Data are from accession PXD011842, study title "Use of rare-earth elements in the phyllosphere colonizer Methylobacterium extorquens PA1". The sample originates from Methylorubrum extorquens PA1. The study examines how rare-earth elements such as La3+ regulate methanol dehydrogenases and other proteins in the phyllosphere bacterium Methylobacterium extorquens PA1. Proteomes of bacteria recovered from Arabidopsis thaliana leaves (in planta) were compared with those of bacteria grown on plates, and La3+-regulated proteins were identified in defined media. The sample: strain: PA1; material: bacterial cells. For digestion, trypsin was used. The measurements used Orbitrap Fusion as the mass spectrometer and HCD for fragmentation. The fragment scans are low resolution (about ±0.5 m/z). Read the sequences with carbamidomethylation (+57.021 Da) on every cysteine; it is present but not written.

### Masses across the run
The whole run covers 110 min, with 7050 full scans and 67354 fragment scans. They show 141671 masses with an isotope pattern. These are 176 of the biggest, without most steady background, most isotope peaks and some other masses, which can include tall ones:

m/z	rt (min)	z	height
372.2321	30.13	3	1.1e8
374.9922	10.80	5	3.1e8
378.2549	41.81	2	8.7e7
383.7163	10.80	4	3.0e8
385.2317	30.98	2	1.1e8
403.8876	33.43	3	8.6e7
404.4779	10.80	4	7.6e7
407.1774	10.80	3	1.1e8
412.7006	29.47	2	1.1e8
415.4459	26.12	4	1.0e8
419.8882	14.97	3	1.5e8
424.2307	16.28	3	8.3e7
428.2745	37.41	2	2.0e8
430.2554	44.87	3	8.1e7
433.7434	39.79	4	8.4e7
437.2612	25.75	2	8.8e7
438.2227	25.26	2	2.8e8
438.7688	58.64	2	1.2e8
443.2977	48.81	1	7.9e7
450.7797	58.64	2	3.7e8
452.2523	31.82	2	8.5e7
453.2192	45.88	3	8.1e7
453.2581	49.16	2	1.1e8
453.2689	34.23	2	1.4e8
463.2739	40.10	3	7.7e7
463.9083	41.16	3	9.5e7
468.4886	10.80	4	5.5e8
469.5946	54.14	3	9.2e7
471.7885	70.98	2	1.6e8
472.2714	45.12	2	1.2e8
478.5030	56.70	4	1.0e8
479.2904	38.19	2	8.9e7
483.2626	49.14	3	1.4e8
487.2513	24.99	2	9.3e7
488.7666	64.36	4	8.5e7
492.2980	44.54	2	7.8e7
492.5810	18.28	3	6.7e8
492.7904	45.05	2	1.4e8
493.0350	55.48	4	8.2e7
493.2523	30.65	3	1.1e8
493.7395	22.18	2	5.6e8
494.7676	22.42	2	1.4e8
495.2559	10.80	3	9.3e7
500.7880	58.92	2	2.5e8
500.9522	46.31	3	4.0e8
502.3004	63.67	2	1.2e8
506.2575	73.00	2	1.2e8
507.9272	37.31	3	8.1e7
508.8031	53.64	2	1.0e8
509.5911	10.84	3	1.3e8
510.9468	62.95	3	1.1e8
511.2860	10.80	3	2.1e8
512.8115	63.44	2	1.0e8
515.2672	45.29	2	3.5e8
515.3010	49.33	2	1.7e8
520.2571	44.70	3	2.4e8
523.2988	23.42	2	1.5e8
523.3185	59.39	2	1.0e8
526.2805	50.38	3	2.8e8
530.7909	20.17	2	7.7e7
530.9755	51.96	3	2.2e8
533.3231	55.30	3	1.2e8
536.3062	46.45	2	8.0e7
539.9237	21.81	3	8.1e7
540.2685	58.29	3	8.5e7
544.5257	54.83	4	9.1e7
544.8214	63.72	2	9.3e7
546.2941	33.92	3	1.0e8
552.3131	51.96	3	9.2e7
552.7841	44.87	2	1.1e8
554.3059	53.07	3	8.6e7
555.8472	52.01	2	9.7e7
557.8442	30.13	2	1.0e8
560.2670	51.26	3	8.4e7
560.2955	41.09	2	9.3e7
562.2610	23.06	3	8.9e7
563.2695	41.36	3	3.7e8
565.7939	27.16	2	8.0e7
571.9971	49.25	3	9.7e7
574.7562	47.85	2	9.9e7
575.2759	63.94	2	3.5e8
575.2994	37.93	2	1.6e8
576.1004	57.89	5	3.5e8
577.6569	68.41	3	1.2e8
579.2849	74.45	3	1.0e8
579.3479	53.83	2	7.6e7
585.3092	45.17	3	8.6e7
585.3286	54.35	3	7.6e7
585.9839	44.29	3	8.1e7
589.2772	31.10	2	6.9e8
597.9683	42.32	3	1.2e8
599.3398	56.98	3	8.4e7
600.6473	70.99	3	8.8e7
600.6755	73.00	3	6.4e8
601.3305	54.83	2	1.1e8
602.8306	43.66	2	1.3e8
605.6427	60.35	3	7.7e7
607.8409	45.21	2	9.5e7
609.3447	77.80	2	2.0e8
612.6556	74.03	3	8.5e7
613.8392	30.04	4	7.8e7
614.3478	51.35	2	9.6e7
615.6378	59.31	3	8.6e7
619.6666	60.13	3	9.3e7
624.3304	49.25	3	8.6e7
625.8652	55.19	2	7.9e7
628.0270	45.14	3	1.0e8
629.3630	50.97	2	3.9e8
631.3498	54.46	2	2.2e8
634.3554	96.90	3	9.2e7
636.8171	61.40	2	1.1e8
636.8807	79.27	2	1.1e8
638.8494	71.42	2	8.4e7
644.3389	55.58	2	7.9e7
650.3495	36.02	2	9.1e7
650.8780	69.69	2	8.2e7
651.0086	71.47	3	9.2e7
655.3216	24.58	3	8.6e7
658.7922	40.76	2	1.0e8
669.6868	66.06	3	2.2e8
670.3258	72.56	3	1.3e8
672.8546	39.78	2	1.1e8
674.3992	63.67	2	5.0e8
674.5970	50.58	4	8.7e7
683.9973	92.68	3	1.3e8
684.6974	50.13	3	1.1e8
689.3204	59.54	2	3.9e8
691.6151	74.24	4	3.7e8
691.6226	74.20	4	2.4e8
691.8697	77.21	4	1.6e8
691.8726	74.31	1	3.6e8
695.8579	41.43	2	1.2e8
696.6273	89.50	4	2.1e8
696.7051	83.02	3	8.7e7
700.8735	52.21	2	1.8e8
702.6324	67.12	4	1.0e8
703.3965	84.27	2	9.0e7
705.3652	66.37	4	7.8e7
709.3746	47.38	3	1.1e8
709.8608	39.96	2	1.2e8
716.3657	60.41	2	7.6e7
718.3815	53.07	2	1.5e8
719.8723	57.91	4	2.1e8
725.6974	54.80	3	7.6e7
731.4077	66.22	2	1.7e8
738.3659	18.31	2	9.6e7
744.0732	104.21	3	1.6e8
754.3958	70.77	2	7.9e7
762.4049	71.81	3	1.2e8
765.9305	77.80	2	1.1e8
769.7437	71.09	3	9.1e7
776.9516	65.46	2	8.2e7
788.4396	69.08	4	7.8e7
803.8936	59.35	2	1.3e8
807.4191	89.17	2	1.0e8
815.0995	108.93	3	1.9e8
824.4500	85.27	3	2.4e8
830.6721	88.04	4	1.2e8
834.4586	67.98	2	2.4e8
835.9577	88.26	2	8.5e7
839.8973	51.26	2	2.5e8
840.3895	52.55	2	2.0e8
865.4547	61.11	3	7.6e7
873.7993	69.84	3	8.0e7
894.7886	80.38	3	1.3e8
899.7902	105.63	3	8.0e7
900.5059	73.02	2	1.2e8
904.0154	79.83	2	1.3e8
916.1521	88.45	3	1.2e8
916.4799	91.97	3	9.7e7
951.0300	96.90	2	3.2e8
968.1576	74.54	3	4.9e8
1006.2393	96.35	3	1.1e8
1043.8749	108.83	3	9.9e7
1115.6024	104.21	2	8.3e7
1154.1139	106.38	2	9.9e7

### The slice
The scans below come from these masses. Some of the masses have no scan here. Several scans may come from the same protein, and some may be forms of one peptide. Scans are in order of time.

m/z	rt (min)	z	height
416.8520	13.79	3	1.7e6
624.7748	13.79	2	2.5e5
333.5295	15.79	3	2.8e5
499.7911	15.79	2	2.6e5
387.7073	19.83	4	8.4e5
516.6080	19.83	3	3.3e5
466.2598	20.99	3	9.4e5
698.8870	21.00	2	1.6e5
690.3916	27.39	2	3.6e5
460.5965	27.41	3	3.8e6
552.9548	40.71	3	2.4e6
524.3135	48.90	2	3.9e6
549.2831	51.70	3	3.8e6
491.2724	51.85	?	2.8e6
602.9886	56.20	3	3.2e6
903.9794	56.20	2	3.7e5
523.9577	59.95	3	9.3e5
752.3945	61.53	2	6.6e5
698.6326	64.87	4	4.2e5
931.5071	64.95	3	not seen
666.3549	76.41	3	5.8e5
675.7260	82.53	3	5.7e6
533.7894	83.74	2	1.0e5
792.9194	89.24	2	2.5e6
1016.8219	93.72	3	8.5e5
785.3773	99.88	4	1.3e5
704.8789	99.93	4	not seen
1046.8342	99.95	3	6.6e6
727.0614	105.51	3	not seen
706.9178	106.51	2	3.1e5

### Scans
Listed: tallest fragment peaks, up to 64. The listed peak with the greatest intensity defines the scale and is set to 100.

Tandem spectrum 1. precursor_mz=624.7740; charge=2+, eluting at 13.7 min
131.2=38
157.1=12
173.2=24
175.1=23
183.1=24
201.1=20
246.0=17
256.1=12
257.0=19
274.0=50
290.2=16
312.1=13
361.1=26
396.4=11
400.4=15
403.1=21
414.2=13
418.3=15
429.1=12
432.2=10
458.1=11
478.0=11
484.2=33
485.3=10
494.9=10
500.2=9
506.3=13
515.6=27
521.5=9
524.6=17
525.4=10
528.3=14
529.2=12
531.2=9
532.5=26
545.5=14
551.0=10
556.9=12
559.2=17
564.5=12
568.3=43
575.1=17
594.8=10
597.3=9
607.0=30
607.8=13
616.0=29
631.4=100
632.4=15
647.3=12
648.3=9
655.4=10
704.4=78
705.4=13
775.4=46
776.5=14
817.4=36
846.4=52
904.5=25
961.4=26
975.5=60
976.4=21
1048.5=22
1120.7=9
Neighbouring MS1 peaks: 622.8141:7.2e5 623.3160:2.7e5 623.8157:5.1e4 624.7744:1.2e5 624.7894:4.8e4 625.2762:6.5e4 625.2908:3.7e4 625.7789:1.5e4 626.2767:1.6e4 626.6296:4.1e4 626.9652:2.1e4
Peptide candidates:
* LCEAAGYGHDR: 99%
Protein: Histidine--tRNA ligase (hisS, A0AAX3WJ73, Methylorubrum extorquens)
Peaks accounted for: 704.4 -> y6, 975.5 -> y9, 846.4 -> y8, 274.0 -> b2, 775.4 -> y7, 568.3 -> y10(2+), 484.2 -> y4, 616.0 -> precursor-H2O(2+), 175.1 -> y1, 976.4 -> y9 13C, 403.1 -> b3, 290.2 -> y2, 776.5 -> y7 13C, 705.4 -> y6 13C, 256.1 -> b2-H2O, 647.3 -> y5, 157.1 -> y1-H2O, 485.3 -> y4 13C

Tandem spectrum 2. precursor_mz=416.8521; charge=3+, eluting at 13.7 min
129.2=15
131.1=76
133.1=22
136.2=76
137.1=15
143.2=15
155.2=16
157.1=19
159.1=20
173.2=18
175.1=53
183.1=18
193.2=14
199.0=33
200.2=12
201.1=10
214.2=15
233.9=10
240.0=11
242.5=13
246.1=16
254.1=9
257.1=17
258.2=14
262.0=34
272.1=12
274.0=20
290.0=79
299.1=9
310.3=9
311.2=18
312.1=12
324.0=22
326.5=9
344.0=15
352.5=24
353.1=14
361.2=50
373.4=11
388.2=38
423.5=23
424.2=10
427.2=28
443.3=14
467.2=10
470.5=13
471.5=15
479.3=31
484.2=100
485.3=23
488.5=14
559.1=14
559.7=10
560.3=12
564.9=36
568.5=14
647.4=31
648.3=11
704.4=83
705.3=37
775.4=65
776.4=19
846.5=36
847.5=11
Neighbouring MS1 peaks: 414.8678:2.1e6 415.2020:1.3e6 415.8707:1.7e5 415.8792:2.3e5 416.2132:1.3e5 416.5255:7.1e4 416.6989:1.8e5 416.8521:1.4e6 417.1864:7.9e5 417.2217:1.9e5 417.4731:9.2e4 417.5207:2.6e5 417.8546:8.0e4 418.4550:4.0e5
The same neutral mass as scan 1, at another charge and at about the same time. Recurring here: that scan's y1, y2, y4, y5, y6, y7, y8 and y10(2+).
Peptide candidates:
* LCEAAGYGHDR: 99%
Protein: Histidine--tRNA ligase (hisS, A0AAX3WJ73, Methylorubrum extorquens)
Peaks accounted for: 484.2 -> y4, 704.4 -> y6, 290.0 -> y2, 136.2 -> imm Y, 775.4 -> y7, 175.1 -> y1, 388.2 -> y7(2+), 705.3 -> y6 13C, 846.5 -> y8, 647.4 -> y5, 427.2 -> y3, 485.3 -> y4 13C, 274.0 -> b2, 157.1 -> y1-H2O, 776.4 -> y7 13C, 246.1 -> a2, 488.5 -> y9(2+), 568.5 -> y10(2+), 648.3 -> y5 13C, 847.5 -> y8 13C, 467.2 -> y4-NH3

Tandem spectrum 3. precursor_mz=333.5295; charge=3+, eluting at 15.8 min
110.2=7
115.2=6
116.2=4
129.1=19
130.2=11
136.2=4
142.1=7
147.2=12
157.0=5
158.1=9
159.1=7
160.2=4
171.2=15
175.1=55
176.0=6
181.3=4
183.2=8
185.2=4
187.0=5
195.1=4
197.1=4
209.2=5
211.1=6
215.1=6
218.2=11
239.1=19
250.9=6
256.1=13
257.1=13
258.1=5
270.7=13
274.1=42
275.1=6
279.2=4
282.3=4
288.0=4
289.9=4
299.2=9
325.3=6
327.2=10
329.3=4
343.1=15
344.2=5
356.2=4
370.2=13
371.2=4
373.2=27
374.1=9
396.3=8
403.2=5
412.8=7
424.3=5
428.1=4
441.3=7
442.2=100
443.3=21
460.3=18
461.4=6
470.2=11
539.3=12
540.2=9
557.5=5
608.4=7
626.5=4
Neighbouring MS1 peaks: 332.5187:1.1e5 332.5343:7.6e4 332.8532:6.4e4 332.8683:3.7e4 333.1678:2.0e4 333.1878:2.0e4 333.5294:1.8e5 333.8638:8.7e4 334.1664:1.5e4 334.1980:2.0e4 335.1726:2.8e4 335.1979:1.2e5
Peptide candidates:
* VRADPSVVR: 98%
Protein: Histidine--tRNA ligase (hisS, A0AAX3WJ73, Methylorubrum extorquens)
Peaks accounted for: 442.2 -> b4, 175.1 -> y1, 274.1 -> y2, 373.2 -> y3, 443.3 -> b4 13C, 460.3 -> y4, 256.1 -> b2, 539.3 -> b5, 327.2 -> b3, 374.1 -> y3 13C, 299.2 -> a3, 158.1 -> y1-NH3, 461.4 -> y4 13C, 356.2 -> y3-NH3, 279.2 -> y5(2+)

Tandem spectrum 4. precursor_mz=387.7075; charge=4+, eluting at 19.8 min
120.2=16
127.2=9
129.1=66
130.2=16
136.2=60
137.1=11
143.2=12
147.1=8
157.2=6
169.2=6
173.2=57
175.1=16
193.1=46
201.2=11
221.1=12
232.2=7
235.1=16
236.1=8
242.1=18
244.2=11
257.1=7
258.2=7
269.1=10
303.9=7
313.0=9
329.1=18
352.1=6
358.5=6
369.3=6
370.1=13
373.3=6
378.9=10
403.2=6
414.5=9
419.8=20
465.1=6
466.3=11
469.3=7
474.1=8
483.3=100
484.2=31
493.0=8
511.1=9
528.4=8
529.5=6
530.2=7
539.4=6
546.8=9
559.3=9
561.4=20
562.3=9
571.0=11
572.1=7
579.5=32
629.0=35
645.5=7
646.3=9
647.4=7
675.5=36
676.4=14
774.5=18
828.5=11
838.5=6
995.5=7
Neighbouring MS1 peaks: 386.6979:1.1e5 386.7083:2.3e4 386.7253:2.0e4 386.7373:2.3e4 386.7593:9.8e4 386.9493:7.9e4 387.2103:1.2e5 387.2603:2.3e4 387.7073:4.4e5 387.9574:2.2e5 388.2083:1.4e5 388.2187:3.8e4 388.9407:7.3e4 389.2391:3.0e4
Peptide candidates:
* AGYVFRNEKPGPGR: 99%
Protein: Histidine--tRNA ligase (hisS, A0AAX3WJ73, Methylorubrum extorquens)
Peaks accounted for: 483.3 -> y5, 129.1 -> b2, 136.2 -> imm Y, 629.0 -> y11(2+), 579.5 -> y10(2+), 484.2 -> y5 13C, 419.8 -> y11(3+), 329.1 -> y3, 175.1 -> y1, 120.2 -> imm F, 466.3 -> y5-NH3, 474.1 -> y12(3+), 493.0 -> y13(3+), 469.3 -> b8(2+), 232.2 -> y2, 373.3 -> b4-H2O, 157.2 -> y1-H2O, 369.3 -> y4-NH3

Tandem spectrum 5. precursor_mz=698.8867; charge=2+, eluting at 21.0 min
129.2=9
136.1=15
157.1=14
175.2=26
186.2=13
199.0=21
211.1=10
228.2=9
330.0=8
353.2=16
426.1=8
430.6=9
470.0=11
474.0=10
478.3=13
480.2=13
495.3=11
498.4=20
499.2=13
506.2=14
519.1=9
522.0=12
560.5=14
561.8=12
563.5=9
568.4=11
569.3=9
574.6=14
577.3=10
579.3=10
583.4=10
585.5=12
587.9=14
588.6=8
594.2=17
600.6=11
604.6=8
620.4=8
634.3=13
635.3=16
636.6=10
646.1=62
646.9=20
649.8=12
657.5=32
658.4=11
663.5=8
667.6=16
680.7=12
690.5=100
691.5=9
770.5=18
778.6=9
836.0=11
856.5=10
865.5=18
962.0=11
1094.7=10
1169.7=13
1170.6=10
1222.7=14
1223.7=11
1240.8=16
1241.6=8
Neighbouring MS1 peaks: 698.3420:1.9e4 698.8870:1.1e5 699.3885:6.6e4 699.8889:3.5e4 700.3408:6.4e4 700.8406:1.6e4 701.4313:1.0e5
Peptide candidates:
* RAPAVVIQGSNER: 99%
Protein: Histidine--tRNA ligase (hisS, A0AAX3WJ73, Methylorubrum extorquens)
Peaks accounted for: 175.2 -> y1, 1240.8 -> y12, 1222.7 -> b12, 157.1 -> y1-H2O, 478.3 -> b5-NH3, 1169.7 -> y11, 585.5 -> y11(2+), 495.3 -> b5, 1223.7 -> b12 13C, 577.3 -> b6-NH3, 211.1 -> b2-NH3, 1170.6 -> y11 13C, 129.2 -> a1, 228.2 -> b2, 1241.6 -> y12 13C

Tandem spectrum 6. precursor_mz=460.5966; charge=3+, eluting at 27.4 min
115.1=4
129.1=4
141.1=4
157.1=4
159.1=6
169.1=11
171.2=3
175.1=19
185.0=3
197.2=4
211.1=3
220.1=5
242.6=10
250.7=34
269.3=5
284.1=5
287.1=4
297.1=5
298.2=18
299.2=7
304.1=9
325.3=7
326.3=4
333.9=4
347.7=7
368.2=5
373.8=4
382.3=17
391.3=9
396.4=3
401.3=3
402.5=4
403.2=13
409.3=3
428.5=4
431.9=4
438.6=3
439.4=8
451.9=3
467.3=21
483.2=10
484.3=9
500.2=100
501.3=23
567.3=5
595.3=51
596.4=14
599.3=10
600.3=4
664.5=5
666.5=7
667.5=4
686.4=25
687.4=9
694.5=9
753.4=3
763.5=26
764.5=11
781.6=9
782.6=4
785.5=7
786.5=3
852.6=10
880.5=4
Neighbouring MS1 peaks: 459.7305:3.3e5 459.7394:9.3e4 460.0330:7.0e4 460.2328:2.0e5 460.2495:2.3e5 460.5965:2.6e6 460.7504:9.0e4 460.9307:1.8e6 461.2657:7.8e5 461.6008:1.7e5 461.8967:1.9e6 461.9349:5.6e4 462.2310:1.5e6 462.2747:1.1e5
Peptide candidates:
* AARPAQVSVPVER: 99%
Protein: Histidine--tRNA ligase (hisS, A0AAX3WJ73, Methylorubrum extorquens)
Peaks accounted for: 500.2 -> y4, 595.3 -> b6, 250.7 -> y4(2+), 686.4 -> y6, 501.3 -> y4 13C, 467.3 -> b5, 175.1 -> y1, 298.2 -> b6(2+), 382.3 -> b8-H2O(2+), 596.4 -> b6 13C, 403.2 -> y3, 599.3 -> y5, 483.2 -> y4-NH3, 391.3 -> b8(2+), 304.1 -> y2, 687.4 -> y6 13C, 781.6 -> b8, 694.5 -> b7, 785.5 -> y7, 347.7 -> b7(2+), 782.6 -> b8 13C, 600.3 -> y5 13C, 880.5 -> b9, 157.1 -> y1-H2O, 115.1 -> a2, 786.5 -> y7 13C

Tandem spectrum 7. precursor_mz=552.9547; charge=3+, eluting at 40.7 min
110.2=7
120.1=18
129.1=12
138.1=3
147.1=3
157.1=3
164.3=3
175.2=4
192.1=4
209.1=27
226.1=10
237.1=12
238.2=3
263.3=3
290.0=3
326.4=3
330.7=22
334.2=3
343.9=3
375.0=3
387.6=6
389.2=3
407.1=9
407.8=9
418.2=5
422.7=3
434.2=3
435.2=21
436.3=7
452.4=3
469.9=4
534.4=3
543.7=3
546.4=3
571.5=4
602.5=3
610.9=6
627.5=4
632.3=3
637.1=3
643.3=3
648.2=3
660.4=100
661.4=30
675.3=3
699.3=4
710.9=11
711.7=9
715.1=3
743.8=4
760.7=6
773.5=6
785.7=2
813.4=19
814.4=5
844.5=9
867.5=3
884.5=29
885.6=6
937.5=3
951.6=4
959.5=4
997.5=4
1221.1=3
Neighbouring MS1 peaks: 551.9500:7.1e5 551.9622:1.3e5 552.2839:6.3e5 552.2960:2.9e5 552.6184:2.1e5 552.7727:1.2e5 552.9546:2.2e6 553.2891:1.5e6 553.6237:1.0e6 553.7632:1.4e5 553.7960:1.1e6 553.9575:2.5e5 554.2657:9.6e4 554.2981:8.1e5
Peptide candidates:
* HVAENFDAIPKPYR: 99%
Protein: Histidine--tRNA ligase (hisS, A0AAX3WJ73, Methylorubrum extorquens)
Peaks accounted for: 660.4 -> y5, 661.4 -> y5 13C, 884.5 -> b8, 209.1 -> a2, 330.7 -> y5(2+), 435.2 -> y3, 813.4 -> b7, 120.1 -> imm F, 237.1 -> b2, 710.9 -> y12(2+), 407.1 -> b7(2+), 844.5 -> y7, 436.3 -> y3 13C, 610.9 -> y10(2+), 760.7 -> y13(2+), 773.5 -> y6, 885.6 -> b8 13C, 814.4 -> b7 13C, 418.2 -> y3-NH3, 959.5 -> y8, 997.5 -> b9, 175.2 -> y1, 546.4 -> y4-NH3, 675.3 -> y11(2+), 534.4 -> b5-NH3

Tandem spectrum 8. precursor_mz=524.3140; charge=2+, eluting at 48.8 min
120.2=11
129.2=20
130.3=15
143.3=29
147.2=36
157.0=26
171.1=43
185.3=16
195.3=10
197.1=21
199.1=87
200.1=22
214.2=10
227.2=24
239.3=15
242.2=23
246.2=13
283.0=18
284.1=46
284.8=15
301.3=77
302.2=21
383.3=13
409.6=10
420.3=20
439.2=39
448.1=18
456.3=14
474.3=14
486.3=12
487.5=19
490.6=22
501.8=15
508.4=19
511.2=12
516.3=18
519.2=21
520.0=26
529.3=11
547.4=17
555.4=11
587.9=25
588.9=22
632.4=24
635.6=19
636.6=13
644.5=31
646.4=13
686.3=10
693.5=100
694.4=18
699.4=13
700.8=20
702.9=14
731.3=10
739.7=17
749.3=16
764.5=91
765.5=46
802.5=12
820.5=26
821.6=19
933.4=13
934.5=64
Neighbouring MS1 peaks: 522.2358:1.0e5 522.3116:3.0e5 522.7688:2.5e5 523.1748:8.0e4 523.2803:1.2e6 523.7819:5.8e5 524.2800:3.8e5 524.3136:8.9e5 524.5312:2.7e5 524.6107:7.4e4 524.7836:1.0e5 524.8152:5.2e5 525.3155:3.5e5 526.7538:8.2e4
Peptide candidates:
* LGLAGQYVVK: 99%
Protein: Histidine--tRNA ligase (hisS, A0AAX3WJ73, Methylorubrum extorquens)
Peaks accounted for: 693.5 -> y6, 764.5 -> y7, 934.5 -> y9, 765.5 -> y7 13C, 284.1 -> b3, 171.1 -> b2, 439.2 -> y8(2+), 147.2 -> y1, 143.3 -> a2, 129.2 -> y1-H2O, 508.4 -> y4, 694.4 -> y6 13C, 246.2 -> y2, 802.5 -> b8, 686.3 -> b7-NH3

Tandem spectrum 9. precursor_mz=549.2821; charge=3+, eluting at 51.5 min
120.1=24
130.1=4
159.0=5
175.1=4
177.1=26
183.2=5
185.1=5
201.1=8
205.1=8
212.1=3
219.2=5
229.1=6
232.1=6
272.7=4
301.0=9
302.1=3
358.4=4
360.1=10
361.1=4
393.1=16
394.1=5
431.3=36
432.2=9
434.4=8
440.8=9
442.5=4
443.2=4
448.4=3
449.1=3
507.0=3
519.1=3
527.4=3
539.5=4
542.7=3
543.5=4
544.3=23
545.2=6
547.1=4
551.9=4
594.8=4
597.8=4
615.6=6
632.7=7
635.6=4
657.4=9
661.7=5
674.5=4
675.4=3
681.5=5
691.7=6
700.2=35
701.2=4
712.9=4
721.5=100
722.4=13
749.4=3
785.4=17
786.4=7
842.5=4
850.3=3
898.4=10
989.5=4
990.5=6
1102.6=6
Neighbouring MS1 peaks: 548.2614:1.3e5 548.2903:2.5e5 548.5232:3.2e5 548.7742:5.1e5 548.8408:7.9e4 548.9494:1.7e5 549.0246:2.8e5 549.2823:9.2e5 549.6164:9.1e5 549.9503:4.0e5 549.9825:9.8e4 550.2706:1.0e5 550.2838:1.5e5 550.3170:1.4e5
Peptide candidates:
* GFPDRTEADILAQGR: 99%
Protein: Histidine--tRNA ligase (hisS, A0AAX3WJ73, Methylorubrum extorquens)
Peaks accounted for: 721.5 -> y13(2+), 431.3 -> y4, 177.1 -> a2, 120.1 -> imm F, 544.3 -> y5, 785.4 -> b7-H2O, 393.1 -> b7-H2O(2+), 360.1 -> y3, 657.4 -> y6, 432.2 -> y4 13C, 205.1 -> b2, 786.4 -> b7-H2O 13C, 232.1 -> y2, 545.2 -> y5 13C, 1102.6 -> b10, 272.7 -> y5(2+), 175.1 -> y1, 989.5 -> b9, 551.9 -> b10(2+), 674.5 -> b6

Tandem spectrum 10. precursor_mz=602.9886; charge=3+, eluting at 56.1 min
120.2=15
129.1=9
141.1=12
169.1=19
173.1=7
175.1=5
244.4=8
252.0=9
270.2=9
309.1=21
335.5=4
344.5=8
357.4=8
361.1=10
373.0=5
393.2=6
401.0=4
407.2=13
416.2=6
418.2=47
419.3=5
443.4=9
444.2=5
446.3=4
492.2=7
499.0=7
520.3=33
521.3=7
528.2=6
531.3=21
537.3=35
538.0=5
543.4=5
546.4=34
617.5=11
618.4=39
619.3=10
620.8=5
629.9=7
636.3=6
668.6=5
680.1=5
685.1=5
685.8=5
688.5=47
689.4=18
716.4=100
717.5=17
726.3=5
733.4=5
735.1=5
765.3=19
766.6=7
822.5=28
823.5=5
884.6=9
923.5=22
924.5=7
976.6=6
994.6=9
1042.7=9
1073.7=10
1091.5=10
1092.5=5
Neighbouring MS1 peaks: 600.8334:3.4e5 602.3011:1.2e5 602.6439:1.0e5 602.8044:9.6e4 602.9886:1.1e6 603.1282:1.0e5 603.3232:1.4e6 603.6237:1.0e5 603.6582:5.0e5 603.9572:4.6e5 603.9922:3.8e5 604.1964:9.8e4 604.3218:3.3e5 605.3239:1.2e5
Peptide candidates:
* FRSEPVPATGFSIGVSR: 99%
Protein: Histidine--tRNA ligase (hisS, A0AAX3WJ73, Methylorubrum extorquens)
Peaks accounted for: 716.4 -> b6, 688.5 -> a6, 418.2 -> y4, 618.4 -> y6, 537.3 -> y11-H2O(2+), 546.4 -> y11(2+), 520.3 -> b4, 822.5 -> y8, 923.5 -> y9, 531.3 -> y5, 309.1 -> b5(2+), 765.3 -> y7, 717.5 -> b6 13C, 120.2 -> imm F, 407.2 -> b7(2+), 617.5 -> b5, 361.1 -> y3, 1091.5 -> y11, 619.3 -> y6 13C, 994.6 -> y10, 1042.7 -> b10, 884.6 -> b8, 924.5 -> y9 13C, 492.2 -> a4, 629.9 -> b12-H2O(2+), 521.3 -> b4 13C, 823.5 -> y8 13C, 419.3 -> y4 13C, 1092.5 -> y11 13C, 175.1 -> y1

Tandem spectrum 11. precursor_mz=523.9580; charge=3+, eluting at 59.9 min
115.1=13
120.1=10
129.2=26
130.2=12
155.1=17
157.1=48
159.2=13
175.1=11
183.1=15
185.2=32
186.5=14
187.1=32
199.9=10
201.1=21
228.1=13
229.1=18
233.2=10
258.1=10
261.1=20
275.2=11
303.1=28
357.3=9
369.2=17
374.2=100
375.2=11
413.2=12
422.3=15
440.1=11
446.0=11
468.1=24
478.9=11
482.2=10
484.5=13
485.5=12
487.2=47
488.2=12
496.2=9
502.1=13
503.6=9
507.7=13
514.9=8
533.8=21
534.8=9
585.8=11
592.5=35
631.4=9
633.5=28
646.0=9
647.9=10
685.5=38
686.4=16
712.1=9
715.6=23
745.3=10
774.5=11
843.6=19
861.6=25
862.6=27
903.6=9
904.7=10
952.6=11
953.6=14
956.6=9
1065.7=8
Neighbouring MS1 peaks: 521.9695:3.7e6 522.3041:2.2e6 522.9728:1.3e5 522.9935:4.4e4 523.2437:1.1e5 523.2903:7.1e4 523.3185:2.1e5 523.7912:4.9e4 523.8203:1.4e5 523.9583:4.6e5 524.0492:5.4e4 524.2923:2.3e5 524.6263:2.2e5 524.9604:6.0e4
Peptide candidates:
* EAGEVQIKDLIAGAR: 99%
Protein: Histidine--tRNA ligase (hisS, A0AAX3WJ73, Methylorubrum extorquens)
Peaks accounted for: 374.2 -> y4, 157.1 -> y1-H2O, 487.2 -> y5, 685.5 -> y13(2+), 592.5 -> y11(2+), 303.1 -> y3, 468.1 -> b5-H2O, 201.1 -> b2, 843.6 -> y8, 229.1 -> y2-NH3, 369.2 -> b4-H2O, 422.3 -> y8(2+), 183.1 -> b2-H2O, 228.1 -> y2-H2O, 488.2 -> y5 13C, 175.1 -> y1, 375.2 -> y4 13C, 478.9 -> y9(2+), 258.1 -> b3, 956.6 -> y9

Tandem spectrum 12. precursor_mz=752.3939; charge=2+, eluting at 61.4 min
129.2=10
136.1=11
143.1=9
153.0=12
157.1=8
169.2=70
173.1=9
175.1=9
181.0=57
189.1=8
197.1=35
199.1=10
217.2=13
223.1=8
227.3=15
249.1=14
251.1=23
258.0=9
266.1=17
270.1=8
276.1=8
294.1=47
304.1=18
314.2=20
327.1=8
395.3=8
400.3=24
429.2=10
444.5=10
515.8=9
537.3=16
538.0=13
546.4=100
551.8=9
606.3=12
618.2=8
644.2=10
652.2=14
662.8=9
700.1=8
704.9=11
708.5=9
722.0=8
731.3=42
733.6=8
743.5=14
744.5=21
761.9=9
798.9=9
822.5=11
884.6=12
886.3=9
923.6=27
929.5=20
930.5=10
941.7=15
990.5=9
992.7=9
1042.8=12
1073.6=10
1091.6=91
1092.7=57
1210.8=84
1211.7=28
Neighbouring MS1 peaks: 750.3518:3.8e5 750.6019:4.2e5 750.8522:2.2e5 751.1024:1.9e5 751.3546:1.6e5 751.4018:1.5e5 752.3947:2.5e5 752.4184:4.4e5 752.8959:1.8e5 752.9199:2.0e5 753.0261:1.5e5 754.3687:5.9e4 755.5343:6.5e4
Against scan 10, this peptide measures about 303.17 Da lighter. The peaks in common include scan 10's y1, y6, y8, y9, y11 and y11(2+). Moved by the same mass: that scan's b4 to 217.2 (b2 here), b5 to 314.2 (b3 here).
Peptide candidates:
* SEPVPATGFSIGVSR: 99%
Protein: Histidine--tRNA ligase (hisS, A0AAX3WJ73, Methylorubrum extorquens)
Peaks accounted for: 546.4 -> y11(2+), 1091.6 -> y11, 1092.7 -> y11 13C, 923.6 -> y9, 400.3 -> y4-H2O, 314.2 -> b3, 743.5 -> precursor-H2O(2+), 217.2 -> b2, 822.5 -> y8, 199.1 -> b2-H2O, 1073.6 -> y11-H2O, 175.1 -> y1, 886.3 -> b9, 395.3 -> b4-H2O, 700.1 -> y14-H2O(2+), 618.2 -> y6, 157.1 -> y1-H2O, 189.1 -> a2

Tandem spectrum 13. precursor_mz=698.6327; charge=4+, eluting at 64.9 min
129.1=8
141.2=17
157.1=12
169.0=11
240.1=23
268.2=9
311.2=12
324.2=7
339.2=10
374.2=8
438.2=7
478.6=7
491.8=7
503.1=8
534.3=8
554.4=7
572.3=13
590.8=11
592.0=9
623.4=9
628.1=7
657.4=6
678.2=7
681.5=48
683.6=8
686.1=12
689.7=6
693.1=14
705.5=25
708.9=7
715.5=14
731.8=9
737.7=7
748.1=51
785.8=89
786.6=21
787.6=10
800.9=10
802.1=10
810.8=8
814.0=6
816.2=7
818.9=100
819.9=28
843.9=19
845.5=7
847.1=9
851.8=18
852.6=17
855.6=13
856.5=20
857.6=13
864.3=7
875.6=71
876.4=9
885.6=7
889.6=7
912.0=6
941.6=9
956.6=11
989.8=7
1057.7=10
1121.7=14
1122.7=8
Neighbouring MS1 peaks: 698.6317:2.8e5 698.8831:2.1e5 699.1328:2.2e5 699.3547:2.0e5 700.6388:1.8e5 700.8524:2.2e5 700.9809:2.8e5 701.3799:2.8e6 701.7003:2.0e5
Peptide candidates:
* APAVVIQGSNEREAGEVQIKDLIAGAR: 99%
Protein: Histidine--tRNA ligase (hisS, A0AAX3WJ73, Methylorubrum extorquens)
Peaks accounted for: 818.9 -> y23(3+), 785.8 -> y15(2+) or y22(3+), 875.6 -> y25(3+), 748.1 -> y21(3+), 705.5 -> y20(3+), 240.1 -> b3, 851.8 -> y24(3+), 141.2 -> a2, 715.5 -> y7, 311.2 -> a4, 157.1 -> y1-H2O, 169.0 -> b2, 956.6 -> y9, 339.2 -> b4, 374.2 -> y4, 438.2 -> b5

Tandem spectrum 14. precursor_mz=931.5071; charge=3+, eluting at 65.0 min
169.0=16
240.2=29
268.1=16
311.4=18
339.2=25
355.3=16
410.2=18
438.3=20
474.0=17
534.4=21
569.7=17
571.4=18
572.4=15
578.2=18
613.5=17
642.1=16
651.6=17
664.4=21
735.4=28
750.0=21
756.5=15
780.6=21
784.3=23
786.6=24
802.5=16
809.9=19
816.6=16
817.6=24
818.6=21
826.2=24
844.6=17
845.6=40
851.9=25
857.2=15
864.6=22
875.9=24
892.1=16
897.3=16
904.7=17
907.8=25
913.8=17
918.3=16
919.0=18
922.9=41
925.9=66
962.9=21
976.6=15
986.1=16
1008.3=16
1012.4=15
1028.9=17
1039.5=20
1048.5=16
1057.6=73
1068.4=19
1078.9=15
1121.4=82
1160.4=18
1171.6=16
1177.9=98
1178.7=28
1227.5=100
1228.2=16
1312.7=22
Peptide candidates:
* APAVVIQGSNEREAGEVQIKDLIAGAR via the M+1 peak: 25%
* APAVVIQGSNEREAGEVQ(+0.98)IKDLIAGAR: 20%
* APAVVIQGSN(+0.98)EREAGEVQIKDLIAGAR: 5%
Protein: Histidine--tRNA ligase (hisS, A0AAX3WJ73, Methylorubrum extorquens), if the peptide is right
Peaks accounted for (top candidate): 1227.5 -> y23(2+), 1177.9 -> y22(2+), 1121.4 -> y21(2+), 1057.6 -> y20(2+), 845.6 -> b17-H2O(2+) or y24-H2O(3+), 240.2 -> b3, 907.8 -> y26(3+), 339.2 -> b4, 1312.7 -> y12, 1039.5 -> b20(2+), 438.3 -> b5, 1028.9 -> y19(2+), 169.0 -> b2

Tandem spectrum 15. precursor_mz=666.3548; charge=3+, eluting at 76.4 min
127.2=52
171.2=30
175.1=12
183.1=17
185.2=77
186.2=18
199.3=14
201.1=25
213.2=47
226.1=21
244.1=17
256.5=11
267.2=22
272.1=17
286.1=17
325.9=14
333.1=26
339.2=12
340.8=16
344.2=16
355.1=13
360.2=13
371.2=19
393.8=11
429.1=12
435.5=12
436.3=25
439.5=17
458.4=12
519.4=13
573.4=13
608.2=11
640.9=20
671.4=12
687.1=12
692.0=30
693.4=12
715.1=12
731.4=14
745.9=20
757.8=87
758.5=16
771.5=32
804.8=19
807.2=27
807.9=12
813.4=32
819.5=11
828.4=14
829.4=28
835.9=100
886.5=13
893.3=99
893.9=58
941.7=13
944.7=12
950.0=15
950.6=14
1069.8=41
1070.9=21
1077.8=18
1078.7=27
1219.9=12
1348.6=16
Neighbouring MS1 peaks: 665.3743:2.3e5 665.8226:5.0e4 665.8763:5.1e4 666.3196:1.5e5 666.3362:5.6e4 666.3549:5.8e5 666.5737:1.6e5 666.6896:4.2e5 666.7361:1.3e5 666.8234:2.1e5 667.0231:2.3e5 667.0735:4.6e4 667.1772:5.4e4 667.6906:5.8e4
Peptide candidates:
* VLDGVMEAIGLAGPDKAGQR: 99%
Protein: Histidine--tRNA ligase (hisS, A0AAX3WJ73, Methylorubrum extorquens)
Peaks accounted for: 835.9 -> y17(2+), 893.3 -> y18(2+), 757.8 -> y15(2+), 185.2 -> a2, 213.2 -> b2, 1069.8 -> y11, 771.5 -> y7, 692.0 -> y14(2+), 807.2 -> y16(2+), 1070.9 -> y11 13C, 950.0 -> y19(2+), 828.4 -> y8, 360.2 -> y3, 175.1 -> y1, 819.5 -> b17(2+)

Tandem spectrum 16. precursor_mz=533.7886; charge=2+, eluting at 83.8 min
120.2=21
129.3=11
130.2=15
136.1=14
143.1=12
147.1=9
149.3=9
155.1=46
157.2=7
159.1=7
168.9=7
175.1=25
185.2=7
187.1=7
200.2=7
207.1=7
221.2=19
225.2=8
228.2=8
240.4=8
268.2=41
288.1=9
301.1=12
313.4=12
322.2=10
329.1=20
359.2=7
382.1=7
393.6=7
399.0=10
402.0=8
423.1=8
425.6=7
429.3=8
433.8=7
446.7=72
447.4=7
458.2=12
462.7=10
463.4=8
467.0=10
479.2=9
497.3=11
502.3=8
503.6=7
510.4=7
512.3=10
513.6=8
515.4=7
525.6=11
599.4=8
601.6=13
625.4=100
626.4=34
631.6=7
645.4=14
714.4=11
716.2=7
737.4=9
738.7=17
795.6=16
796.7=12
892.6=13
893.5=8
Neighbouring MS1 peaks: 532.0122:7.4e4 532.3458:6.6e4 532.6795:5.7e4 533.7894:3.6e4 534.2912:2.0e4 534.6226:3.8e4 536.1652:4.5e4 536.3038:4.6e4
Peptide candidates: no peptide assigned

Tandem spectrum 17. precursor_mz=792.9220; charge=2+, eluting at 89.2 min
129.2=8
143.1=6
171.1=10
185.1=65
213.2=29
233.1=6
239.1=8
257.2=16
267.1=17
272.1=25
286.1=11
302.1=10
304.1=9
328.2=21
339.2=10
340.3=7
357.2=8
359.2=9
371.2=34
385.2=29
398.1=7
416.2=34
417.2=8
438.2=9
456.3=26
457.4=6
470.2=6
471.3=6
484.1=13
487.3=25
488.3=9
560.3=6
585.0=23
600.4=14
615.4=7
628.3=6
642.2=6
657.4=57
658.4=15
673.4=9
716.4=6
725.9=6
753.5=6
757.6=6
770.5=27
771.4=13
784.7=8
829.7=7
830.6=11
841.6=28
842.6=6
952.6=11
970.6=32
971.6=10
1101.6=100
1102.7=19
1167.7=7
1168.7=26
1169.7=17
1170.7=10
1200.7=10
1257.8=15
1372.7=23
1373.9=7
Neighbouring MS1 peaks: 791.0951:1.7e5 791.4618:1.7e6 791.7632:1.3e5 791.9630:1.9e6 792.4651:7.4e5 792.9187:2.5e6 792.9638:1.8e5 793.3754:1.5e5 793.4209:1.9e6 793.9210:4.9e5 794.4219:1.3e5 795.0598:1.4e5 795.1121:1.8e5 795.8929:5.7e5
Against scan 15, this peptide measures about 412.21 Da lighter. Shared peaks include scan 15's b2. Shifted by that mass: that scan's y7 to 359.2 (y3 here), y8 to 416.2 (y4 here), y11 to 657.4 (y7 here).
Peptide candidates:
* VLDGVMEAIGLAGPDK: 99%
Protein: Histidine--tRNA ligase (hisS, A0AAX3WJ73, Methylorubrum extorquens)
Peaks accounted for: 1101.6 -> y11, 185.1 -> a2, 657.4 -> y7, 416.2 -> y4, 970.6 -> y10, 213.2 -> b2, 385.2 -> b4, 841.6 -> y9, 770.5 -> y8, 456.3 -> a5, 487.3 -> y5, 1372.7 -> y14, 328.2 -> b3, 1102.7 -> y11 13C, 1169.7 -> b12, 658.4 -> y7 13C, 1257.8 -> y13, 600.4 -> y6, 771.4 -> y8 13C, 952.6 -> y10-H2O, 1170.7 -> b12 13C, 971.6 -> y10 13C, 1200.7 -> y12, 488.3 -> y5 13C, 359.2 -> y3, 417.2 -> y4 13C, 129.2 -> y1-H2O, 357.2 -> a4, 1373.9 -> y14 13C, 615.4 -> b6, 716.4 -> a7, 842.6 -> y9 13C, 753.5 -> y8-NH3, 470.2 -> y5-NH3

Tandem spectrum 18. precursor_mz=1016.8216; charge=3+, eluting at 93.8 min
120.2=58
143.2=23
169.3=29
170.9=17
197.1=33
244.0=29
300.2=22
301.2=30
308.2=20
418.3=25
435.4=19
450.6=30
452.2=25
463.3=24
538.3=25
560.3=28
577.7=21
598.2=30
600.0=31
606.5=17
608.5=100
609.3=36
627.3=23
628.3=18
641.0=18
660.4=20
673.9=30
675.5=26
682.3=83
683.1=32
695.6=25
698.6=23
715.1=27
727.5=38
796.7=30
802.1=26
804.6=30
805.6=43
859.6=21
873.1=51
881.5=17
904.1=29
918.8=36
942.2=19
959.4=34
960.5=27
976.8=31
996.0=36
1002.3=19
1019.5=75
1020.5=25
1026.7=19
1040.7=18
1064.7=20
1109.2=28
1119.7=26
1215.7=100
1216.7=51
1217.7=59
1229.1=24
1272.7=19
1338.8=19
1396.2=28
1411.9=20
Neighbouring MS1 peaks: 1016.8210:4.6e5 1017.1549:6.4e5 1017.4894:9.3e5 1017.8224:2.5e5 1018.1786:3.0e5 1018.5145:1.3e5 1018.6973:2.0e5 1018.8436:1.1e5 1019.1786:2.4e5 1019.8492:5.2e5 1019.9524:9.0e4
Peptide candidates:
* GLEYYTGPVYEAELTFPVTNEDGQTVR: 99%
Protein: Histidine--tRNA ligase (hisS, A0AAX3WJ73, Methylorubrum extorquens)
Peaks accounted for: 608.5 -> y11(2+), 1215.7 -> y11, 1019.5 -> y9, 120.2 -> imm F, 1216.7 -> y11 13C, 727.5 -> b6, 804.6 -> y7, 675.5 -> y6, 1020.5 -> y9 13C, 463.3 -> b4, 143.2 -> a2, 300.2 -> b3, 1272.7 -> b11, 435.4 -> a4, 881.5 -> b8

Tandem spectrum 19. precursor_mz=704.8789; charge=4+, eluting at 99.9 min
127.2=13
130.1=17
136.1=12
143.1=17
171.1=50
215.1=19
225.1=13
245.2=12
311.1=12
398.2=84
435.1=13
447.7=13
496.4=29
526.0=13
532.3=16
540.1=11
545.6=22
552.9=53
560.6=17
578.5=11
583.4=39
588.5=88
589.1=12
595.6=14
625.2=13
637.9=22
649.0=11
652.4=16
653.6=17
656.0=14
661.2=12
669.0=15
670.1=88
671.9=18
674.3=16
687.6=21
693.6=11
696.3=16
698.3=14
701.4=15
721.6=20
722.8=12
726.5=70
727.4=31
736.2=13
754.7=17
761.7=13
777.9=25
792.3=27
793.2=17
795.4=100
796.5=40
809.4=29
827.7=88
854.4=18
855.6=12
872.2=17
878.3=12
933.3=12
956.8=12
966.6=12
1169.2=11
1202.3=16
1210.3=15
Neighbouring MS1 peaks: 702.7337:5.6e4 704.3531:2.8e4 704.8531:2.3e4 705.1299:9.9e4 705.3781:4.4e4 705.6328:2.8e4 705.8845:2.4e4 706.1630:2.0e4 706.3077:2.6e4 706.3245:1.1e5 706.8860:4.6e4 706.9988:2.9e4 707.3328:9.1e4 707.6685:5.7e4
Peptide candidates:
* GLVPPWTTTAVHLAYLMAVPDSHIAR: 90%
Protein: Uncharacterized protein (Q9FA39, Methylorubrum extorquens)
Peaks accounted for: 795.4 -> y7, 398.2 -> y7(2+), 171.1 -> b2, 796.5 -> y7 13C, 583.4 -> y5, 496.4 -> y4, 687.6 -> b13(2+), 143.1 -> a2, 698.3 -> y6, 656.0 -> y18(3+), 447.7 -> y8(2+), 136.1 -> imm Y

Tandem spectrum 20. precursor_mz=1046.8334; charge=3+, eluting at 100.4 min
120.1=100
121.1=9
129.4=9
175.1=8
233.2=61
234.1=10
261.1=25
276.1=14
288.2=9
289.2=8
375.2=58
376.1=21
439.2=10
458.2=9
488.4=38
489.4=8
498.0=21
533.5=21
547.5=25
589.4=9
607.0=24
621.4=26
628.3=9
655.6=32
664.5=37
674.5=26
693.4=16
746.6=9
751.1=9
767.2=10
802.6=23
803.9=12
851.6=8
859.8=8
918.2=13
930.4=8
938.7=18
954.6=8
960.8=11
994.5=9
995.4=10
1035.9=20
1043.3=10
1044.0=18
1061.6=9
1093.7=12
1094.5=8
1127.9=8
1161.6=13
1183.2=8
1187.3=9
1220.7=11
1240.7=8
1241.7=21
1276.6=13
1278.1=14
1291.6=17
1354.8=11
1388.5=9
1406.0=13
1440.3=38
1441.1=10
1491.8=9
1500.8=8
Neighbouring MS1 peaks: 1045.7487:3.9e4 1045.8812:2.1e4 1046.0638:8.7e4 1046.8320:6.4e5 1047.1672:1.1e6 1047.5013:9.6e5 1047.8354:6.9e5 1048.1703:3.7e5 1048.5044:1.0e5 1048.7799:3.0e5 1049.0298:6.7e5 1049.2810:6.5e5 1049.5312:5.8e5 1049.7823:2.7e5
Peptide candidates:
* FLPDLDRPNEGVFSFQDDDEQWLSLR: 98%
Protein: Histidine--tRNA ligase (hisS, A0AAX3WJ73, Methylorubrum extorquens)
Peaks accounted for: 120.1 -> imm F, 233.2 -> a2, 375.2 -> y3, 488.4 -> y4, 674.5 -> y5, 261.1 -> b2, 802.6 -> y6, 376.1 -> y3 13C, 1035.9 -> y17(2+), 1276.6 -> y10, 1161.6 -> y9, 288.2 -> y2, 751.1 -> b13(2+), 489.4 -> y4 13C, 954.6 -> b8, 175.1 -> y1, 1500.8 -> b13, 851.6 -> y21(3+)

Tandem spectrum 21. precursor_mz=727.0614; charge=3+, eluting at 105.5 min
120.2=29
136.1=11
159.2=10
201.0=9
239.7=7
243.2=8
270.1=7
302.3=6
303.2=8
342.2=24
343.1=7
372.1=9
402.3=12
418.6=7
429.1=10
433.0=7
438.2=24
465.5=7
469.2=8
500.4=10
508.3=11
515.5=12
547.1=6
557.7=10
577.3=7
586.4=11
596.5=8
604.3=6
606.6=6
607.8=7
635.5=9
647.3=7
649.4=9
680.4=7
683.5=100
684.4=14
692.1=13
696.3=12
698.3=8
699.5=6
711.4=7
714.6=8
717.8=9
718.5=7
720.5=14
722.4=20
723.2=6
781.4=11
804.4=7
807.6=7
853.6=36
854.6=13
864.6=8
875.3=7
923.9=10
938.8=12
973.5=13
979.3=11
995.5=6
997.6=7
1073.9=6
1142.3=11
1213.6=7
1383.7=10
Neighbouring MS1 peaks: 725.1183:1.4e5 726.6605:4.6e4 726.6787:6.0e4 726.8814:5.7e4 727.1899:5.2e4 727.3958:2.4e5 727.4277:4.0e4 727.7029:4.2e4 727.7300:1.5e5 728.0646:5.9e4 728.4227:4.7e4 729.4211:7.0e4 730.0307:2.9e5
Peptide candidates:
* AYGDGFRDLFAIGLPALVGAR: 99%
Protein: Uncharacterized protein (Q9FA39, Methylorubrum extorquens)
Peaks accounted for: 683.5 -> y7, 853.6 -> y9, 120.2 -> imm F, 342.2 -> y7(2+), 684.4 -> y7 13C, 854.6 -> y9 13C, 973.5 -> y19(2+), 515.5 -> y5, 402.3 -> y4, 136.1 -> imm Y, 586.4 -> y6, 1383.7 -> b13, 649.4 -> y13(2+) or y19(3+), 303.2 -> y3, 1213.6 -> b11, 995.5 -> b9

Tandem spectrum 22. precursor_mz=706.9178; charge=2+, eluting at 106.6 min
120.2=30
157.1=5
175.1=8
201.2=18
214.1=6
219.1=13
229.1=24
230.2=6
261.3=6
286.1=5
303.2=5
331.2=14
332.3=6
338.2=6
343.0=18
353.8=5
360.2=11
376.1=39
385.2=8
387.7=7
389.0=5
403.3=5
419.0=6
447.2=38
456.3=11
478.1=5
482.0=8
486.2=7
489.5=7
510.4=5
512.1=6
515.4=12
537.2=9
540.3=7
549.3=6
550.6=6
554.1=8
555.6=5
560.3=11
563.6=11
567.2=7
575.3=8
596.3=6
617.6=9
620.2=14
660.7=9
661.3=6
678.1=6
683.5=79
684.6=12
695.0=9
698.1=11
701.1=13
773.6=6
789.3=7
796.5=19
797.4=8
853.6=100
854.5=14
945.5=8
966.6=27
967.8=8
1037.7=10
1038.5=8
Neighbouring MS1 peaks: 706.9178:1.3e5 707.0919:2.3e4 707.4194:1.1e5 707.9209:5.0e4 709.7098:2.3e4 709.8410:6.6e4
Relative to scan 21, the neutral mass is about 766.34 Da lighter. The peaks in common include that scan's y3, y5, y7 and y9. Moved by the same mass: that scan's b9 to 229.1 (b2 here), b11 to 447.2 (b4 here).
Peptide candidates:
* DLFAIGLPALVGAR: 99%
Protein: Uncharacterized protein (Q9FA39, Methylorubrum extorquens)
Peaks accounted for: 853.6 -> y9, 683.5 -> y7, 376.1 -> b3, 447.2 -> b4, 120.2 -> imm F, 966.6 -> y10, 229.1 -> b2, 796.5 -> y8, 201.2 -> a2, 854.5 -> y9 13C, 684.6 -> y7 13C, 515.4 -> y5, 698.1 -> precursor-H2O(2+), 560.3 -> b5, 1037.7 -> y11, 797.4 -> y8 13C, 967.8 -> y10 13C, 1038.5 -> y11 13C, 175.1 -> y1, 385.2 -> y4-NH3, 286.1 -> y3-NH3, 303.2 -> y3, 157.1 -> y1-H2O

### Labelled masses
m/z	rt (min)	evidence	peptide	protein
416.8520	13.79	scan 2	LCEAAGYGHDR	hisS
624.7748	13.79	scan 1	LCEAAGYGHDR	hisS
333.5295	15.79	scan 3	VRADPSVVR	hisS
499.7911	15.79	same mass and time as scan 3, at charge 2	VRADPSVVR	hisS
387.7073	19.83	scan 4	AGYVFRNEKPGPGR	hisS
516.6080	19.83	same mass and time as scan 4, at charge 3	AGYVFRNEKPGPGR	hisS
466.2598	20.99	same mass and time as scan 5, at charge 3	RAPAVVIQGSNER	hisS
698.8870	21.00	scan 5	RAPAVVIQGSNER	hisS
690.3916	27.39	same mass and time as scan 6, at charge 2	AARPAQVSVPVER	hisS
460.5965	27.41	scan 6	AARPAQVSVPVER	hisS
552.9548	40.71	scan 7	HVAENFDAIPKPYR	hisS
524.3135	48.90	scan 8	LGLAGQYVVK	hisS
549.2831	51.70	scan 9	GFPDRTEADILAQGR	hisS
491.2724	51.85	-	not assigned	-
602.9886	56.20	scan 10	FRSEPVPATGFSIGVSR	hisS
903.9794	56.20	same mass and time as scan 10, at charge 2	FRSEPVPATGFSIGVSR	hisS
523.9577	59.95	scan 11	EAGEVQIKDLIAGAR	hisS
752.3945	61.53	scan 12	SEPVPATGFSIGVSR	hisS
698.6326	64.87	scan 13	APAVVIQGSNEREAGEVQIKDLIAGAR	hisS
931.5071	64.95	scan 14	APAVVIQGSNEREAGEVQIKDLIAGAR via the M+1 peak (only a guess)	hisS, if the peptide is right
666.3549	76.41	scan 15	VLDGVMEAIGLAGPDKAGQR	hisS
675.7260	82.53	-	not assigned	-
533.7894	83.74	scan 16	not assigned	-
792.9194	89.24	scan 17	VLDGVMEAIGLAGPDK	hisS
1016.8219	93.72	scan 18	GLEYYTGPVYEAELTFPVTNEDGQTVR	hisS
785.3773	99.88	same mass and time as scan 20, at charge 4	FLPDLDRPNEGVFSFQDDDEQWLSLR	hisS
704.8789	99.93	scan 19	GLVPPWTTTAVHLAYLMAVPDSHIAR	Uncharacterized protein (Q9FA39)
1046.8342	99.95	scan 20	FLPDLDRPNEGVFSFQDDDEQWLSLR	hisS
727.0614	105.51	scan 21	AYGDGFRDLFAIGLPALVGAR	Uncharacterized protein (Q9FA39)
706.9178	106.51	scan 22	DLFAIGLPALVGAR	Uncharacterized protein (Q9FA39)

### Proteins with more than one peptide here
- Scans 1, 2, 3, 4, 5, 6, 7, 8, 9, 10, 11, 12, 13, 15, 17, 18 and 20: 16 peptides of Histidine--tRNA ligase (hisS, A0AAX3WJ73, Methylorubrum extorquens). These scans cover residues 14-28, 59-84, 94-107, 111-124, 158-167, 173-192, 289-335, 352-368, 437-464 and 477-489 of its 503 residues. Scan 14 may belong here too.
- Scans 19, 21 and 22: 3 peptides of Uncharacterized protein (Q9FA39, Methylorubrum extorquens). These scans cover residues 172-192 and 195-220 of its 289 residues.